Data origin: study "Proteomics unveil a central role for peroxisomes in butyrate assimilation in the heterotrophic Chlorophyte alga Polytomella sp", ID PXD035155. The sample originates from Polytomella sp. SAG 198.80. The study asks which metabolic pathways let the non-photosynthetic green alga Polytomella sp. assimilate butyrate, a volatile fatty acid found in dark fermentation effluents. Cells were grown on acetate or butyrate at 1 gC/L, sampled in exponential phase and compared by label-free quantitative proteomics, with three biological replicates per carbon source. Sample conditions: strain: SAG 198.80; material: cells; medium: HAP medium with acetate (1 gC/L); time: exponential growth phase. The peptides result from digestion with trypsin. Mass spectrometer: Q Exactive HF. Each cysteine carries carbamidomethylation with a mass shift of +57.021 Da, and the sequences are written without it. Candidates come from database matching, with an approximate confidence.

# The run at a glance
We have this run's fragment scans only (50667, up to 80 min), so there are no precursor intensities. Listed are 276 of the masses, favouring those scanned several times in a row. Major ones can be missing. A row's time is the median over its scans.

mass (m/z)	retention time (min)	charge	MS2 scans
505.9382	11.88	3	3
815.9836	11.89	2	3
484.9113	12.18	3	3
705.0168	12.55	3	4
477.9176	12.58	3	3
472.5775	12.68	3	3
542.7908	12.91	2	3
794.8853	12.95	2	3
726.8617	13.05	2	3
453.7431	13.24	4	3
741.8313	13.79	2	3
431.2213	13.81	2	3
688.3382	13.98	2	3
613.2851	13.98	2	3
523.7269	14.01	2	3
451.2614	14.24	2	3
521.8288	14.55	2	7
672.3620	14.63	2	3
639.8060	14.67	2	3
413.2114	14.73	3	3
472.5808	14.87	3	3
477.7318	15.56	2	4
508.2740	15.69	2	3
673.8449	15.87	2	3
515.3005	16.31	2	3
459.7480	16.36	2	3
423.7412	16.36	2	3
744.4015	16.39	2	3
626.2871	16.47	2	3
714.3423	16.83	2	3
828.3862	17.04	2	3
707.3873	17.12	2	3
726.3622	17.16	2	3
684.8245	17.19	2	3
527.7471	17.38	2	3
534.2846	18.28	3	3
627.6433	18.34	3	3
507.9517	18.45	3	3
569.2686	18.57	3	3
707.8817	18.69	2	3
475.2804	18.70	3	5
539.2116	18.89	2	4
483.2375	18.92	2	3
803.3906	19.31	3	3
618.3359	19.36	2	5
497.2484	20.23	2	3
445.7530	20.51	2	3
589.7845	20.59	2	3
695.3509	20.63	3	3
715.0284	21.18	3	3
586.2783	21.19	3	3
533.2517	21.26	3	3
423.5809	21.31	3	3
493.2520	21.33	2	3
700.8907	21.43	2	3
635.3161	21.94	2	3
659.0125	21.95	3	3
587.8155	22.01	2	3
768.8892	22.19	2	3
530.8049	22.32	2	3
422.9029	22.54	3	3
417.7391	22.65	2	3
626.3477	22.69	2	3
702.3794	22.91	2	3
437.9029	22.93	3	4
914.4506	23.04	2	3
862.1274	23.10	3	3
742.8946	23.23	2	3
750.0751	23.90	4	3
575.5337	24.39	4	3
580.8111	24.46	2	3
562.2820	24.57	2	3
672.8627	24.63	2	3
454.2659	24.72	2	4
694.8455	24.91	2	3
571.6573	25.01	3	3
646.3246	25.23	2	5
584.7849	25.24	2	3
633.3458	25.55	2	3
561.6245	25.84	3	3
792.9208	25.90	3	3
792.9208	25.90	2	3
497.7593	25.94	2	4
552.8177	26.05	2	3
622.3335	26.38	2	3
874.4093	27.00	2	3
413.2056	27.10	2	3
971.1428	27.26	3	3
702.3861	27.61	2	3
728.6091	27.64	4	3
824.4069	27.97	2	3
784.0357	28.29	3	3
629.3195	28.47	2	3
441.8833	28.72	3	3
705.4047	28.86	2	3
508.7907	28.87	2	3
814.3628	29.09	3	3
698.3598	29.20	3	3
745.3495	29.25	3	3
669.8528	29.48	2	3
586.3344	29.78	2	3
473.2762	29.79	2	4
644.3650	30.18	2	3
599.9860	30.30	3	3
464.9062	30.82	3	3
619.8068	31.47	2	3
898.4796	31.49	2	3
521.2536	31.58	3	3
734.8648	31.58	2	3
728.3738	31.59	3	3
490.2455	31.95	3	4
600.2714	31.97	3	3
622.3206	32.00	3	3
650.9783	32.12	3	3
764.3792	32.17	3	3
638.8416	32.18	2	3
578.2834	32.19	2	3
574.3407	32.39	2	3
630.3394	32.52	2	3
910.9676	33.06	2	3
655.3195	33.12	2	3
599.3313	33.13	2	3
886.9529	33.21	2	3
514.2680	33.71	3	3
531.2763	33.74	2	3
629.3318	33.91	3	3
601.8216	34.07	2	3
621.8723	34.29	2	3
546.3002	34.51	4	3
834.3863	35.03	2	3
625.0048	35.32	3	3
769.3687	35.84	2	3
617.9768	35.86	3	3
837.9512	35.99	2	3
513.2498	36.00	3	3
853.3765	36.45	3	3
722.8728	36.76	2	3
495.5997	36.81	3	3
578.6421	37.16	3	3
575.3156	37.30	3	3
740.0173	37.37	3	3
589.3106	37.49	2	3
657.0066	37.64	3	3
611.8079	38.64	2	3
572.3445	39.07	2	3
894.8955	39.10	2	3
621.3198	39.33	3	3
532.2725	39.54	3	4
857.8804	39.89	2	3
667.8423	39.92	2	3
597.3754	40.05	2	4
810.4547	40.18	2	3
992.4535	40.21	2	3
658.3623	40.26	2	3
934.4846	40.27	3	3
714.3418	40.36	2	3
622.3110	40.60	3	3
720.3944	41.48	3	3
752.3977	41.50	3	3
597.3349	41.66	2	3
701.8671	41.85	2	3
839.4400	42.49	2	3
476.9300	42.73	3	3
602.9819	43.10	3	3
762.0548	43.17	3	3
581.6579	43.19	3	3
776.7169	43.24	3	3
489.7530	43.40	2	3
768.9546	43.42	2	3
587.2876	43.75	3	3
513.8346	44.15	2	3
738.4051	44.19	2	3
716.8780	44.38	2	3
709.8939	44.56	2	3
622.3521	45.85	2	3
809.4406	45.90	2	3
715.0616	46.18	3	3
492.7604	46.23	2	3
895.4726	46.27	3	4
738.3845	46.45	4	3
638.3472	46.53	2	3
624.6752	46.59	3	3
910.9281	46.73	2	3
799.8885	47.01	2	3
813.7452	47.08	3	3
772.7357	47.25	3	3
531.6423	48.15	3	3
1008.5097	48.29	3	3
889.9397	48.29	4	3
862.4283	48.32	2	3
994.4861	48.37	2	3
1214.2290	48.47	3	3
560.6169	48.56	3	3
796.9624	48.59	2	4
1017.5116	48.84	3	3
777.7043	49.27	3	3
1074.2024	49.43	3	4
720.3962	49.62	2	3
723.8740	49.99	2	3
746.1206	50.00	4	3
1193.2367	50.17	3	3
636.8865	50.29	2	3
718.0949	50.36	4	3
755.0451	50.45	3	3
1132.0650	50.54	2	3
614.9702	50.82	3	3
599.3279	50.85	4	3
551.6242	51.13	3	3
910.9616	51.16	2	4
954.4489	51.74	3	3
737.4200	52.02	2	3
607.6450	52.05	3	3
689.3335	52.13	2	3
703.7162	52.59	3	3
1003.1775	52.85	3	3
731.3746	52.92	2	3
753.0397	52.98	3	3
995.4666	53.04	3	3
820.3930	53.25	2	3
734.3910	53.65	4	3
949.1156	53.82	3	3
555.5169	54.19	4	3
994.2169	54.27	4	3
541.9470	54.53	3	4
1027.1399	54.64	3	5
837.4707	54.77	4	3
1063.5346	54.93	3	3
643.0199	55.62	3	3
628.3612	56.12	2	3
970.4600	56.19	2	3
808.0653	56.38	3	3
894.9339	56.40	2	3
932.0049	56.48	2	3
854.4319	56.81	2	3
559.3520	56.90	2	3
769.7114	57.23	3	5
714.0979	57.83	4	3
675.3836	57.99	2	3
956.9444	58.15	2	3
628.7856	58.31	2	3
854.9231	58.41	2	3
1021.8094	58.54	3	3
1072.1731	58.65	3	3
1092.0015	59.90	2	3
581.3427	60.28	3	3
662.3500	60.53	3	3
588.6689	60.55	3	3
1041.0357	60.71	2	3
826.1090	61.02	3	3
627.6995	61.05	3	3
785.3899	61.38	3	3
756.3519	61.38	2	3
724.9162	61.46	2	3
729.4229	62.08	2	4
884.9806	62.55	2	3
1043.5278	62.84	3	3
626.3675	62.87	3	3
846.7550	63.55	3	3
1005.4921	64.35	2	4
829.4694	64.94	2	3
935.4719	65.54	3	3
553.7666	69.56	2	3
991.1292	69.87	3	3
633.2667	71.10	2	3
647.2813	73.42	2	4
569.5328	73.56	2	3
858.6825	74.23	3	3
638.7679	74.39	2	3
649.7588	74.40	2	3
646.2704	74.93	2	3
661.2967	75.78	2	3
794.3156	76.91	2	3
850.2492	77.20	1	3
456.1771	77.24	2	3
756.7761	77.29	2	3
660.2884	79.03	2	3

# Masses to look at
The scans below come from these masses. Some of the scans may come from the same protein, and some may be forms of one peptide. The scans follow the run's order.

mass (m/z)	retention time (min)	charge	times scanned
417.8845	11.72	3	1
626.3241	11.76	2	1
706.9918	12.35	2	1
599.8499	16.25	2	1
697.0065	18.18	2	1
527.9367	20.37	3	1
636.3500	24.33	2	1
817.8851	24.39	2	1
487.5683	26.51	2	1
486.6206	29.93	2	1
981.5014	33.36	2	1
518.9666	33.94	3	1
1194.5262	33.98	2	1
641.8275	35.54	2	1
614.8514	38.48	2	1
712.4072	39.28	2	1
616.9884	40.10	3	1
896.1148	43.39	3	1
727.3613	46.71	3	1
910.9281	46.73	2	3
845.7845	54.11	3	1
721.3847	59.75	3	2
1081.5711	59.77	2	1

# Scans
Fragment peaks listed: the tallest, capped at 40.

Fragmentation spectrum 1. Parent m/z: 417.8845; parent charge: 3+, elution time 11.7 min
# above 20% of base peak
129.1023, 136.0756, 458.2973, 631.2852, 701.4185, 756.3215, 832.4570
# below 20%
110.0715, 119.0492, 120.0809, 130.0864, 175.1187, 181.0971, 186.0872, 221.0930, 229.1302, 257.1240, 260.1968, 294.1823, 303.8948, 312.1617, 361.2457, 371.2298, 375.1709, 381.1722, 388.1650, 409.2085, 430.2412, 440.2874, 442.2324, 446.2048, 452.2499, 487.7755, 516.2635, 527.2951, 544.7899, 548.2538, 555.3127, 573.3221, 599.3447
Fragment ions:
260.20  y2 +LK
361.25  y3 +T
458.30  y4 +P
573.32  y5 +D
701.42  y6 +K
832.46  y7 +M
452.25  y8^2+ +A
487.78  y9^2+ +A
544.79  y11^2+ +GG
221.09  b2 +YG
446.20  b9^2+
129.10  y1-H2O
130.09  y1-NH3
440.29  y4-H2O
555.31  y5-H2O
186.09  internal-GGA
257.12  internal-GGAA
375.17  internal-MKD
442.23  internal-KDPT
136.08  immonium Y
Assignment: YGGAAMKDPTLK (0.99)
Source protein: acetylglutamate kinase (A6XGV3, Polytomella parva)

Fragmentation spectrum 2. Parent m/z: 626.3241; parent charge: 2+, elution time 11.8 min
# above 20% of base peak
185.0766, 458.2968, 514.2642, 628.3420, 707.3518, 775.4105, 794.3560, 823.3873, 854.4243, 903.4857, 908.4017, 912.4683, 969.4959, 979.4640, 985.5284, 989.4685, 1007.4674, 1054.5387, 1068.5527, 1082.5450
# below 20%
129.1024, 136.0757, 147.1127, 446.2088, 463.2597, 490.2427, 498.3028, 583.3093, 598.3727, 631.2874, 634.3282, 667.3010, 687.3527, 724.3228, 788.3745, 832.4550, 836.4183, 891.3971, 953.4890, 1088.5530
Same neutral mass as scan 1, in a different charge state and at about the same time. Shared peaks include scan 1's b9^2+, y4 and y7.
Fragment ions:
147.11  y1 +K
458.30  y4 +PTL
832.46  y7 +MKD
903.49  y8 +A
794.36  b8
891.40  b9 +P
446.21  b9^2+
129.10  y1-H2O
136.08  immonium Y
Assignment: YGGAAMKDPTLK (0.90)
Source protein: acetylglutamate kinase (A6XGV3, Polytomella parva)

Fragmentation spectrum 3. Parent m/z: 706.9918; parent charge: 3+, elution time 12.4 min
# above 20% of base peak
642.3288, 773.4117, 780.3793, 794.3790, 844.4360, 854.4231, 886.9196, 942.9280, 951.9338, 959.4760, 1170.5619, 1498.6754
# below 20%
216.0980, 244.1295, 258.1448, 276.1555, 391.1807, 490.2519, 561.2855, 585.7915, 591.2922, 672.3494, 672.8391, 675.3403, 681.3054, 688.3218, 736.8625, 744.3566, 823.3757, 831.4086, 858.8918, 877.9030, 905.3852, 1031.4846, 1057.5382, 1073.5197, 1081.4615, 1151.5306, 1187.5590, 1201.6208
Fragment ions:
276.16  y2 +EK
391.18  y3 +D
490.25  y4 +V
561.29  y5 +A
831.41  y9
672.35  y14^2+
736.86  y15^2+ +E
794.38  y16^2+ +D
858.89  y17^2+ +E
951.93  y19^2+ +EG
216.10  b2 +SQ
258.14  y2-H2O
942.93  y19-H2O^2+
Assignment: SQEGEDEGERGLGGGVAVDEK via the M+1 peak (0.99)
Source protein: Uncharacterized protein (PPAR00522_LOCUS17545, A0A7S0VER7, Polytomella parva)

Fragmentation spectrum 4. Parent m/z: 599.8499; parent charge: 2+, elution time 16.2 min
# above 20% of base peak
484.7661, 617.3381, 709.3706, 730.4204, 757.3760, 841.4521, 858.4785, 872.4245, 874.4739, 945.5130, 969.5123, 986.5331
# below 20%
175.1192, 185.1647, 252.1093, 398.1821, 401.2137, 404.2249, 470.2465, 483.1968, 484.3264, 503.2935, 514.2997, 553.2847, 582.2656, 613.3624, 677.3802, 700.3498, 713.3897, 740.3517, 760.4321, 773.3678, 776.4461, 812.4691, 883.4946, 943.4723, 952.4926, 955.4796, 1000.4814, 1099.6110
Fragment ions:
175.12  y1 +R
404.22  y3 +TQ
503.29  y4 +V
617.34  y5 +N
730.42  y6 +L
858.48  y7 +Q
986.53  y8 +Q
713.39  y6-NH3
841.45  y7-NH3
969.51  y8-NH3
484.77  y8-H2O^2+
185.16  a2
Assignment: VLQQLNVTQR (0.99)
Source protein: endopeptidase La (PPAR00522_LOCUS12448, A0A7S0YLC6, Polytomella parva)

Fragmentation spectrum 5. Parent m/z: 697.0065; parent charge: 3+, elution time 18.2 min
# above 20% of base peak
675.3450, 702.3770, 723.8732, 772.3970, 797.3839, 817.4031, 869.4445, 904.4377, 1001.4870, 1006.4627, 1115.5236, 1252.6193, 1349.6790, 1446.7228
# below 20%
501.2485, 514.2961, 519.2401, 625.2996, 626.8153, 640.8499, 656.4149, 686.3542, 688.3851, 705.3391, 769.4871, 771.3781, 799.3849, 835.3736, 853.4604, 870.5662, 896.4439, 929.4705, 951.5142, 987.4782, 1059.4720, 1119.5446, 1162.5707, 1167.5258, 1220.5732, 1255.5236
Fragment ions:
835.37  y7
1059.47  y9 +SH
771.38  y7-CH4SO
817.40  b15-H2O^2+
Assignment: LESVTVTQATSHPNWSM[Oxidation]GK (0.60); alternatively other (0.40)
Source protein: 1-deoxy-D-xylulose-5-phosphate reductoisomerase (PPAR00522_LOCUS13279, A0A7S0YID7, Polytomella parva), if the peptide is right

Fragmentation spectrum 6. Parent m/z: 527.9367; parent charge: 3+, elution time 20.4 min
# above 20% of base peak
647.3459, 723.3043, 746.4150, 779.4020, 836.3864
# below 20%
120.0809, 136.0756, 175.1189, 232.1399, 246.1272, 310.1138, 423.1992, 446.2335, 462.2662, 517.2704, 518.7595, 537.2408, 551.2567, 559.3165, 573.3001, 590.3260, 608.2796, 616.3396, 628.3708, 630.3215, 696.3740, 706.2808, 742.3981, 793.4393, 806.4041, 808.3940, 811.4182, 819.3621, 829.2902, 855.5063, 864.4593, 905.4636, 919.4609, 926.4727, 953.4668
Fragment ions:
175.12  y1 +R
232.14  y2 +G
446.23  y4 +VD
559.32  y5 +I
696.37  y6 +H
953.47  y9 +DAA
246.13  a2
Assignment: CLAQGVDAAHIVDGR (0.90)
Source protein: acetylglutamate kinase (A6XGV3, Polytomella parva)
Looks chimeric with: QFYVNVER/2 at m/z 527.77, with y4 517.27, y5 616.34, y6 779.40, y7 926.47

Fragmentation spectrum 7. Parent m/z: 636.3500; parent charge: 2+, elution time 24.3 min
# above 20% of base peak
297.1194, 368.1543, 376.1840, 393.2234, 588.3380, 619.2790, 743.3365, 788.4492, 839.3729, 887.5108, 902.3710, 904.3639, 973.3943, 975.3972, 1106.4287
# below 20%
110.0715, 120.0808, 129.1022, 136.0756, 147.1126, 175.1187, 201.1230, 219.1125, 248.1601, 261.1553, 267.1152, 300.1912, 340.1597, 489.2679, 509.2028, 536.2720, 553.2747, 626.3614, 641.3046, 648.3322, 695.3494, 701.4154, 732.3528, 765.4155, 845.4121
Fragment ions:
147.11  y1 +K
261.16  y2 +N
376.18  y3 +D
489.27  y4 +L
588.34  y5 +V
701.42  y6 +I
788.45  y7 +S
887.51  y8 +V
129.10  y1-H2O
297.12  b3-NH3
368.15  b4-NH3
553.27  b6-H2O
765.42  b8-H2O
300.19  internal-VSI
Assignment: QNAAVSIVLDNK (0.99)
Source protein: MPN domain-containing protein (PPAR00522_LOCUS14595, A0A7S0V8A5, Polytomella parva)

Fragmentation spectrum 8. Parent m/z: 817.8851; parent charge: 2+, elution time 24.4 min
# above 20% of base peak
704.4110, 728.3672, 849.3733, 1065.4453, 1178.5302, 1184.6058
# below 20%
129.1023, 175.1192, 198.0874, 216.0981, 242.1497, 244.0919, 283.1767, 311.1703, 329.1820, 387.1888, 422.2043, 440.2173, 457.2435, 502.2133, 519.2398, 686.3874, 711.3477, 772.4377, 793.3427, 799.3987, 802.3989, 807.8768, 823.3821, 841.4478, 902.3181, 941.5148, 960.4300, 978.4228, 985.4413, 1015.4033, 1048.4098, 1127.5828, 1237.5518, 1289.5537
Fragment ions:
519.24  y4
849.37  y7 +GSW
978.42  y8 +E
1065.45  y9 +S
1178.53  y10 +L
216.10  b3 +GGT
329.18  b4 +L
457.24  b5 +Q
129.10  y1-H2O
387.19  y3-H2O
502.21  y4-NH3
1048.41  y9-NH3
1289.55  y11-NH3
198.09  b3-H2O
311.17  b4-H2O
440.22  b5-NH3
Assignment: GGTLQLSEGSWNEEK (0.99)
Source protein: MPN domain-containing protein (PPAR00522_LOCUS14595, A0A7S0V8A5, Polytomella parva)

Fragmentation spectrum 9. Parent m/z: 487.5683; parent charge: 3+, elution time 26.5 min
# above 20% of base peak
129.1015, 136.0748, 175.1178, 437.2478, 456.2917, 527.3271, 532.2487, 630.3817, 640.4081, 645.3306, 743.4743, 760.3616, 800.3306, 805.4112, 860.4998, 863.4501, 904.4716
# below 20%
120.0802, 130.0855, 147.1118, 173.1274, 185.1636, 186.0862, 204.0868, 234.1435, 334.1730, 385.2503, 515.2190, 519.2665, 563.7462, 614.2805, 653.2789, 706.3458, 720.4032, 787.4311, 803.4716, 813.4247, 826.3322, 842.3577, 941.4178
Fragment ions:
147.11  y1 +K
234.14  y2 +S
706.35  b6
805.41  b7 +V
563.75  b10^2+ +SSM[Oxidation]
614.28  b11^2+ +T
129.10  y1-H2O
130.09  y1-NH3
Assignment: M[Oxidation]ALSMRVSSM[Oxidation]TSK (0.20); alternatively MALSM[Oxidation]RVSSM[Oxidation]TSK (0.20); alternatively M[Oxidation]ALSM[Oxidation]RVSSMTSK (0.10); alternatively other (0.50)
Positional isomers that this scan does not fully resolve.
Source protein: acetylglutamate kinase (A6XGV3, Polytomella parva), if the peptide is right
Looks chimeric with: LGYLAAPIR/2 at m/z 487.29, with y1 175.12, b3 334.17, y4 456.29, y5 527.33, y6 640.41, y7 803.47, y8 860.50

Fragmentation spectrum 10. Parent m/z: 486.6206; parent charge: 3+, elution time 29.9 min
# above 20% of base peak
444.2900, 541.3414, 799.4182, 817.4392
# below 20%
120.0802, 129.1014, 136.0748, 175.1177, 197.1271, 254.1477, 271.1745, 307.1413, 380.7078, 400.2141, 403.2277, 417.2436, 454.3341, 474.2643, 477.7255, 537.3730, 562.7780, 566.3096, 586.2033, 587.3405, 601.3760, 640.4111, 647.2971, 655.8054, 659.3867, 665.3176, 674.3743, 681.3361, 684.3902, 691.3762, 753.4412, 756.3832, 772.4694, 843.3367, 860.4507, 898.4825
Fragment ions:
175.12  y1 +R
444.29  y4 +GVL
541.34  y5 +P
271.17  y5^2+
640.41  y6 +V
454.33  b4
601.38  b5 +M[Oxidation]
817.44  b7 +TD
537.37  b5-CH4SO
753.44  b7-CH4SO
197.13  internal-VP
254.15  internal-VPG
Assignment: KLVLM[Oxidation]TDVPGVLR via the M+1 peak (0.99)
Source protein: acetylglutamate kinase (A6XGV3, Polytomella parva)

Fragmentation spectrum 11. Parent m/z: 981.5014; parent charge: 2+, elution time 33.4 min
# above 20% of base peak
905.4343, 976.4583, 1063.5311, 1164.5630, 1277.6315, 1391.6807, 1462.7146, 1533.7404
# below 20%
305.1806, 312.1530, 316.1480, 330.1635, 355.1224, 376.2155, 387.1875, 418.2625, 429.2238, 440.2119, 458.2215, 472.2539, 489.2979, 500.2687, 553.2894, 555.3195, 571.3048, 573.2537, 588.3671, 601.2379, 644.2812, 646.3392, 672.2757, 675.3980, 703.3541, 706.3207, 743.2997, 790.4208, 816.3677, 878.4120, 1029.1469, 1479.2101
Fragment ions:
376.22  y3 +QTK
489.30  y4 +L
588.37  y5 +V
675.40  y6 +S
790.42  y7 +D
1063.53  y10 +SAD
1164.56  y11 +T
1277.63  y12 +L
1391.68  y13 +N
1462.71  y14 +A
330.16  b3 +LTD
500.27  b5 +VA
571.30  b6 +A
312.15  b3-H2O
553.29  b6-H2O
316.15  internal-TDV
Assignment: LTDVAANLTSADDSVLQTK (0.99)
Source protein: endopeptidase La (PPAR00522_LOCUS12448, A0A7S0YLC6, Polytomella parva)

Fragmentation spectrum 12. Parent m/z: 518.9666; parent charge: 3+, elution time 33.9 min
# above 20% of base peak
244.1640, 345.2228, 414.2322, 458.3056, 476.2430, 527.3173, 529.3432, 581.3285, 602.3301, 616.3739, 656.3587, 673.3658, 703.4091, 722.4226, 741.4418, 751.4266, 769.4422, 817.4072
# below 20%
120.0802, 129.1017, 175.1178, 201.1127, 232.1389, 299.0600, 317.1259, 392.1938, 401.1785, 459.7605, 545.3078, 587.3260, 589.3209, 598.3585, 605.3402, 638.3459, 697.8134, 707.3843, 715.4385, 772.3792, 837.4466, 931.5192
Fragment ions:
244.16  y2 +PK
545.31  y5 +GMI
602.33  y6 +G
673.37  y7 +A
656.36  b6
769.44  b7 +I
129.10  y1-H2O
581.33  b5-H2O
638.35  b6-H2O
751.43  b7-H2O
741.44  a7
317.13  internal-AGGM
414.23  internal-IKDG
Assignment: ELIKDGIIAGGMIPK (0.90)
Source protein: acetylglutamate kinase (A6XGV3, Polytomella parva)

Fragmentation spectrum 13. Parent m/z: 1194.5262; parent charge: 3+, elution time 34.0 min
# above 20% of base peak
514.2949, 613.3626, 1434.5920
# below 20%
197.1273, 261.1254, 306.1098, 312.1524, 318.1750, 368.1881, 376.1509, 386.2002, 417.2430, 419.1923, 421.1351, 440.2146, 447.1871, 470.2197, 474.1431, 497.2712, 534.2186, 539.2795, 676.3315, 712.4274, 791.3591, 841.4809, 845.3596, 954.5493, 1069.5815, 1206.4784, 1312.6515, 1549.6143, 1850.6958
Fragment ions: no assignments
Assignment: no reliable match

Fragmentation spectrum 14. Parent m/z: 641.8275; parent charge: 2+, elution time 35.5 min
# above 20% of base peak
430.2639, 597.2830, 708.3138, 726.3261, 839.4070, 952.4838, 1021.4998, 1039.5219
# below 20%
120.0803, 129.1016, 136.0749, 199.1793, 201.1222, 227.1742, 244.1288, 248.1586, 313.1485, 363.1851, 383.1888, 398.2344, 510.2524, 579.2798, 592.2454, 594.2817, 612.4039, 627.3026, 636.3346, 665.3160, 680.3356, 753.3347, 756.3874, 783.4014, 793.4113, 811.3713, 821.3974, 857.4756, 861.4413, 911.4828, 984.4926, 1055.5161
Fragment ions:
248.16  y2 +TK
363.19  y3 +D
510.25  y4 +F
597.28  y5 +S
726.33  y6 +E
839.41  y7 +I
952.48  y8 +L
1039.52  y9 +S
244.13  b3 +SGV
129.10  y1-H2O
708.31  y6-H2O
821.40  y7-H2O
313.15  b4-H2O
199.18  internal-LI-CO
201.12  internal-SL
227.17  internal-LI
120.08  immonium F
Assignment: SGVSLIESFDTK (0.99)
Source protein: 3-oxoacyl-[acyl-carrier-protein] synthase I, chloroplastic (PPAR00522_LOCUS13650, A0A7S0YIT9, Polytomella parva)

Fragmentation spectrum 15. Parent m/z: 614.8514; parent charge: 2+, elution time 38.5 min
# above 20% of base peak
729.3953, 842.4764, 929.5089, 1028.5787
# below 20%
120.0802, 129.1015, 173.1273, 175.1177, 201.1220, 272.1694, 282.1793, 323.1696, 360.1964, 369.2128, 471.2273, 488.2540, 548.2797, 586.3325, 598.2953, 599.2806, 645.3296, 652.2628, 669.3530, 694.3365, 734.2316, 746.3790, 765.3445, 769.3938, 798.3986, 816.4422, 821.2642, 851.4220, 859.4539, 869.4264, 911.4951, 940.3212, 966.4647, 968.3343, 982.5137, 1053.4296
Fragment ions:
175.12  y1 +R
360.20  y4 +AGG
488.25  y5 +Q
729.40  y7 +IQ
842.48  y8 +L
929.51  y9 +S
1028.58  y10 +V
201.12  b2 +SL
471.23  y5-NH3
599.28  y6-NH3
911.50  y9-H2O
282.18  b3-H2O
369.21  b4-H2O
173.13  a2
Assignment: SLVSLIQQAGGR (0.99)
Source protein: acetylglutamate kinase (A6XGV3, Polytomella parva)

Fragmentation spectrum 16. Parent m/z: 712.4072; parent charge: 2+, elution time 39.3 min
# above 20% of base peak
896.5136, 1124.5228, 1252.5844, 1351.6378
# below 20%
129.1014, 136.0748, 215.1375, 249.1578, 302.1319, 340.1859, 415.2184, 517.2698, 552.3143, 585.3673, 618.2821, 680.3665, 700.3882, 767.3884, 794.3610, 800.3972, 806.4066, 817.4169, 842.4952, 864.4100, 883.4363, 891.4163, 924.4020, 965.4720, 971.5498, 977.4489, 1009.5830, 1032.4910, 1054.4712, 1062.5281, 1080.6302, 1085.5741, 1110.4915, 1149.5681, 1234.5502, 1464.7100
Fragment ions:
585.37  y5
700.39  y6 +D
896.51  y8 +PV
1080.63  y10 +AL
215.14  b2 +LT
415.22  b4 +EA
302.13  internal-TEA
Assignment: LTEALPVDSPLLR (0.99)
Source protein: Uncharacterized protein (PPAR00522_LOCUS5806, A0A7S0YAJ3, Polytomella parva)

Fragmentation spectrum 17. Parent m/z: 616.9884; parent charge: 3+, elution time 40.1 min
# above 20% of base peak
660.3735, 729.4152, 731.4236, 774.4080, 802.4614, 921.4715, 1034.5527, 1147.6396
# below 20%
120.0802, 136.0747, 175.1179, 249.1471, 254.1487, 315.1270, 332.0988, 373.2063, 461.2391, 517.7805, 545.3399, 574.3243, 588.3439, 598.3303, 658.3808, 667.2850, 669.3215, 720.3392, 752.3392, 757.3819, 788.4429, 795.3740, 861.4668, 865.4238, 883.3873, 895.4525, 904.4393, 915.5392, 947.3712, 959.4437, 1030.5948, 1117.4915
Fragment ions:
175.12  y1 +R
588.34  y6
921.47  y9 +GFE
461.24  y9^2+
1034.55  y10 +L
517.78  y10^2+
904.44  y9-NH3
120.08  immonium F
Assignment: GGVGGVAAMDLGFEGIAATR (0.40); alternatively other (0.60)
Source protein: Uncharacterized protein (PPAR00522_LOCUS39, A0A7S0Y929, Polytomella parva), if the peptide is right

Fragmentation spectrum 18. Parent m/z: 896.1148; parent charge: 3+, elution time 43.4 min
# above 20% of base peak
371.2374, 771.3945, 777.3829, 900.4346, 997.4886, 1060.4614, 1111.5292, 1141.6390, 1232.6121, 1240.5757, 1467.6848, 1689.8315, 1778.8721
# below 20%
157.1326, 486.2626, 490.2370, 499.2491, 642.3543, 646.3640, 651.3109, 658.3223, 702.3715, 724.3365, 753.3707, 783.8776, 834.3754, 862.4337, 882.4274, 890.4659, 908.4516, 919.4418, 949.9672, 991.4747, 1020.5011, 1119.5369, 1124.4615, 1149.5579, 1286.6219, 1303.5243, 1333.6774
Fragment ions:
371.24  y3 +PVR
486.26  y4 +D
642.35  y6 +GV
900.43  y8 +EE
997.49  y9 +P
499.25  y9^2+
1111.53  y10 +N
1240.58  y11 +E
1467.68  y13 +NL
1778.87  y16 +PTI
658.32  b6
771.39  b7 +I
908.45  b8 +H
1333.68  b12
1689.83  b15 +LEN
753.37  y7-H2O
882.43  y8-H2O
490.24  y9-H2O^2+
949.97  b17-NH3^2+
1149.56  b21-H2O^2+
157.13  a2
Assignment: AIETGWIHPTINLENPEEGVDPVR (0.99)
Source protein: 3-oxoacyl-[acyl-carrier-protein] synthase I, chloroplastic (PPAR00522_LOCUS13650, A0A7S0YIT9, Polytomella parva)

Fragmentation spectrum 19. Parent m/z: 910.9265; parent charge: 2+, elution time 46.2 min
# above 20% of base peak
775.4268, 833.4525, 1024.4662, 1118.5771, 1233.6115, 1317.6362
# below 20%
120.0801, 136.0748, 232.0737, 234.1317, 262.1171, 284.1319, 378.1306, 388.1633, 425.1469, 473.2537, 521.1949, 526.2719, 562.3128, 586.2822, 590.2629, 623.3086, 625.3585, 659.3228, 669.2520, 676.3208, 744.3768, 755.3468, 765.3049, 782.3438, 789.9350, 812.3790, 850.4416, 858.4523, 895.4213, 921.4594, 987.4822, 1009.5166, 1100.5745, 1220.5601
Fragment ions: no assignments
Assignment: not identified

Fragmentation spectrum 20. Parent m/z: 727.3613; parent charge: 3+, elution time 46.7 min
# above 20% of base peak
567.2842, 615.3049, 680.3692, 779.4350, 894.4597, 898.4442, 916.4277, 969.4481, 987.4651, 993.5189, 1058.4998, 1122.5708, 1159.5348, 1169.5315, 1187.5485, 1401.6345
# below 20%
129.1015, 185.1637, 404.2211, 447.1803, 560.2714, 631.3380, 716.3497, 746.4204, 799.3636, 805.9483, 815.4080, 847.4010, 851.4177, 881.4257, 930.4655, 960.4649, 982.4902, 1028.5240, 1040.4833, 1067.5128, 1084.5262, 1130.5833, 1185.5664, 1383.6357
Fragment ions:
404.22  y3 +QTR
567.28  y4 +Y
680.37  y5 +L
779.44  y6 +V
894.46  y7 +D
993.52  y8 +V
1122.57  y9 +E
982.49  y17^2+
916.43  b8
987.47  b9 +A
1058.50  b10 +A
1187.55  b11 +E
1401.63  b13 +VD
930.47  y16-NH3^2+
969.45  b9-H2O
1040.48  b10-H2O
1169.53  b11-H2O
1383.64  b13-H2O
Assignment: ESSDLREVAAEVDVLYQTR (0.99)
Source protein: aspartate carbamoyltransferase (PPAR00522_LOCUS6711, A0A7S0YB25, Polytomella parva)

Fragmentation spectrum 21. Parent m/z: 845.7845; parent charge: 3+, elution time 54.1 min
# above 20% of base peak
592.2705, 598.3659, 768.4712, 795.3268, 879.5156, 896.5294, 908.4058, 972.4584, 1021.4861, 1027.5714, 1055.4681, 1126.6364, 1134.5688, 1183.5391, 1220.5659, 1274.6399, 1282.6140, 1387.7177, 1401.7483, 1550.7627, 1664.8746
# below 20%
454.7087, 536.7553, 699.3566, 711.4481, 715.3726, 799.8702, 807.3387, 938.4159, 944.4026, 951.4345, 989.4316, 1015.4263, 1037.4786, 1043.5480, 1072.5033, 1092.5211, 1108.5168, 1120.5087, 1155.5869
Fragment ions:
598.37  y6
711.45  y7 +L
768.47  y8 +G
896.53  y9 +Q
1027.57  y10 +M
1126.64  y11 +V
1021.49  b10
1134.57  b11 +I
Assignment: ILPADSEHSAIFQVMQGLPVGGLR (0.90)
Source protein: 1-deoxy-D-xylulose-5-phosphate reductoisomerase (PPAR00522_LOCUS13279, A0A7S0YID7, Polytomella parva)

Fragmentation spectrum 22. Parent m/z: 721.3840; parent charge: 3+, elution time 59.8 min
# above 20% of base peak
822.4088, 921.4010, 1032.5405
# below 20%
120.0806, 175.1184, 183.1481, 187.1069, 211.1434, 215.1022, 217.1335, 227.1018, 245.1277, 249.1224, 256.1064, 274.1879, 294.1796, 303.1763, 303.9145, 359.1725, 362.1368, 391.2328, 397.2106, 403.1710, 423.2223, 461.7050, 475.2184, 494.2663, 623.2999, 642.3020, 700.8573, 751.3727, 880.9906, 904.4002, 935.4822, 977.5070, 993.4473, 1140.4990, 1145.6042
Fragment ions:
175.12  y1 +R
274.19  y2 +V
494.27  y4 +YG
751.37  y6 +QE
822.41  y7 +A
935.48  y8 +L
1032.54  y9 +P
362.14  b3 +ETM
475.22  b4 +I
642.30  b7-H2O
183.15  internal-LP-CO
211.14  internal-LP
217.13  internal-PF-CO
245.13  internal-PF
359.17  internal-GGPF
120.08  immonium F
Assignment: ETMIAGGPFILPLAQEYGVR (0.90)
Source protein: 1-deoxy-D-xylulose-5-phosphate reductoisomerase (PPAR00522_LOCUS13279, A0A7S0YID7, Polytomella parva)

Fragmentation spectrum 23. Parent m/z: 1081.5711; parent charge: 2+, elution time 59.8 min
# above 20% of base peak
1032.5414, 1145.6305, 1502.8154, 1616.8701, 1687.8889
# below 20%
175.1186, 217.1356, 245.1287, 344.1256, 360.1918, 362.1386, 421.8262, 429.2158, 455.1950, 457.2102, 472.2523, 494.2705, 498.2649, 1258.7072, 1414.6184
Same neutral mass as scan 22, in a different charge state and at about the same time. Recurring here: scan 22's b3, y1, y4 and y9.
Fragment ions:
175.12  y1 +R
494.27  y4 +YGV
1032.54  y9
1145.63  y10 +L
1258.71  y11 +I
1502.82  y13 +PF
1616.87  y15 +GG
1687.89  y16 +A
362.14  b3 +ETM
344.13  b3-H2O
457.21  b4-H2O
217.14  internal-MI-CO
245.13  internal-MI
Assignment: ETMIAGGPFILPLAQEYGVR (0.90)
Source protein: 1-deoxy-D-xylulose-5-phosphate reductoisomerase (PPAR00522_LOCUS13279, A0A7S0YID7, Polytomella parva)

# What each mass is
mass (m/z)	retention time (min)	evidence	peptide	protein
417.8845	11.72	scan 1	YGGAAMKDPTLK	acetylglutamate kinase (A6XGV3)
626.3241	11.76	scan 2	YGGAAMKDPTLK	acetylglutamate kinase (A6XGV3)
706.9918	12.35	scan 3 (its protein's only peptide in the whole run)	SQEGEDEGERGLGGGVAVDEK via the M+1 peak	Uncharacterized protein (A0A7S0VER7) (rests on one peptide)
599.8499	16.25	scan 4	VLQQLNVTQR	endopeptidase La (A0A7S0YLC6)
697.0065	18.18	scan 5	LESVTVTQATSHPNWSM[Oxidation]GK (uncertain)	1-deoxy-D-xylulose-5-phosphate reductoisomerase (A0A7S0YID7), if the peptide is right
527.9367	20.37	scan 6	CLAQGVDAAHIVDGR	acetylglutamate kinase (A6XGV3)
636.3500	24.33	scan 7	QNAAVSIVLDNK	MPN domain-containing protein (A0A7S0V8A5)
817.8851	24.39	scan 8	GGTLQLSEGSWNEEK	MPN domain-containing protein (A0A7S0V8A5)
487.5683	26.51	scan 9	M[Oxidation]ALSMRVSSM[Oxidation]TSK (only a guess)	acetylglutamate kinase (A6XGV3), if the peptide is right
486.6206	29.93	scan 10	KLVLM[Oxidation]TDVPGVLR via the M+1 peak	acetylglutamate kinase (A6XGV3)
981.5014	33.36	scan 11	LTDVAANLTSADDSVLQTK	endopeptidase La (A0A7S0YLC6)
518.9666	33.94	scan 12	ELIKDGIIAGGMIPK	acetylglutamate kinase (A6XGV3)
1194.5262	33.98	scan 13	unlabelled	-
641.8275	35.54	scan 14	SGVSLIESFDTK	3-oxoacyl-[acyl-carrier-protein] synthase I, chloroplastic (A0A7S0YIT9)
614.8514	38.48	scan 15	SLVSLIQQAGGR	acetylglutamate kinase (A6XGV3)
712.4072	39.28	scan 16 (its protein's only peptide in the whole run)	LTEALPVDSPLLR	Uncharacterized protein (A0A7S0YAJ3) (rests on one peptide)
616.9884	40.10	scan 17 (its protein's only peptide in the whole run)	GGVGGVAAMDLGFEGIAATR (only a guess)	Uncharacterized protein (A0A7S0Y929), if the peptide is right (rests on one peptide)
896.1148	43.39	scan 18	AIETGWIHPTINLENPEEGVDPVR	3-oxoacyl-[acyl-carrier-protein] synthase I, chloroplastic (A0A7S0YIT9)
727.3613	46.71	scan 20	ESSDLREVAAEVDVLYQTR	aspartate carbamoyltransferase (A0A7S0YB25)
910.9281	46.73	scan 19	unlabelled	-
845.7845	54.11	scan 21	ILPADSEHSAIFQVMQGLPVGGLR	1-deoxy-D-xylulose-5-phosphate reductoisomerase (A0A7S0YID7)
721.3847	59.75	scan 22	ETMIAGGPFILPLAQEYGVR	1-deoxy-D-xylulose-5-phosphate reductoisomerase (A0A7S0YID7)
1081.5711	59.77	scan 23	ETMIAGGPFILPLAQEYGVR	1-deoxy-D-xylulose-5-phosphate reductoisomerase (A0A7S0YID7)

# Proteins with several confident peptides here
- Scans 1, 2, 6, 10, 12 and 15: 5 peptides of acetylglutamate kinase (A6XGV3, Polytomella parva). These scans cover residues 75-86, 152-163, 242-254, 273-287 and 294-308 of its 329 residues. Scan 9 may belong here too.
- Scans 4 and 11: 2 peptides of endopeptidase La (PPAR00522_LOCUS12448, A0A7S0YLC6, Polytomella parva). These scans cover residues 238-266 of its 869 residues.
- Scans 7 and 8: 2 peptides of MPN domain-containing protein (PPAR00522_LOCUS14595, A0A7S0V8A5, Polytomella parva). These scans cover residues 115-126 and 154-168 of its 203 residues.
- Scans 14 and 18: 2 peptides of 3-oxoacyl-[acyl-carrier-protein] synthase I, chloroplastic (PPAR00522_LOCUS13650, A0A7S0YIT9, Polytomella parva). These scans cover residues 110-121 and 437-460 of its 495 residues.
- Scans 21, 22 and 23: 2 peptides of 1-deoxy-D-xylulose-5-phosphate reductoisomerase (PPAR00522_LOCUS13279, A0A7S0YID7, Polytomella parva). These scans cover residues 179-222 of its 503 residues. Scan 5 may belong here too.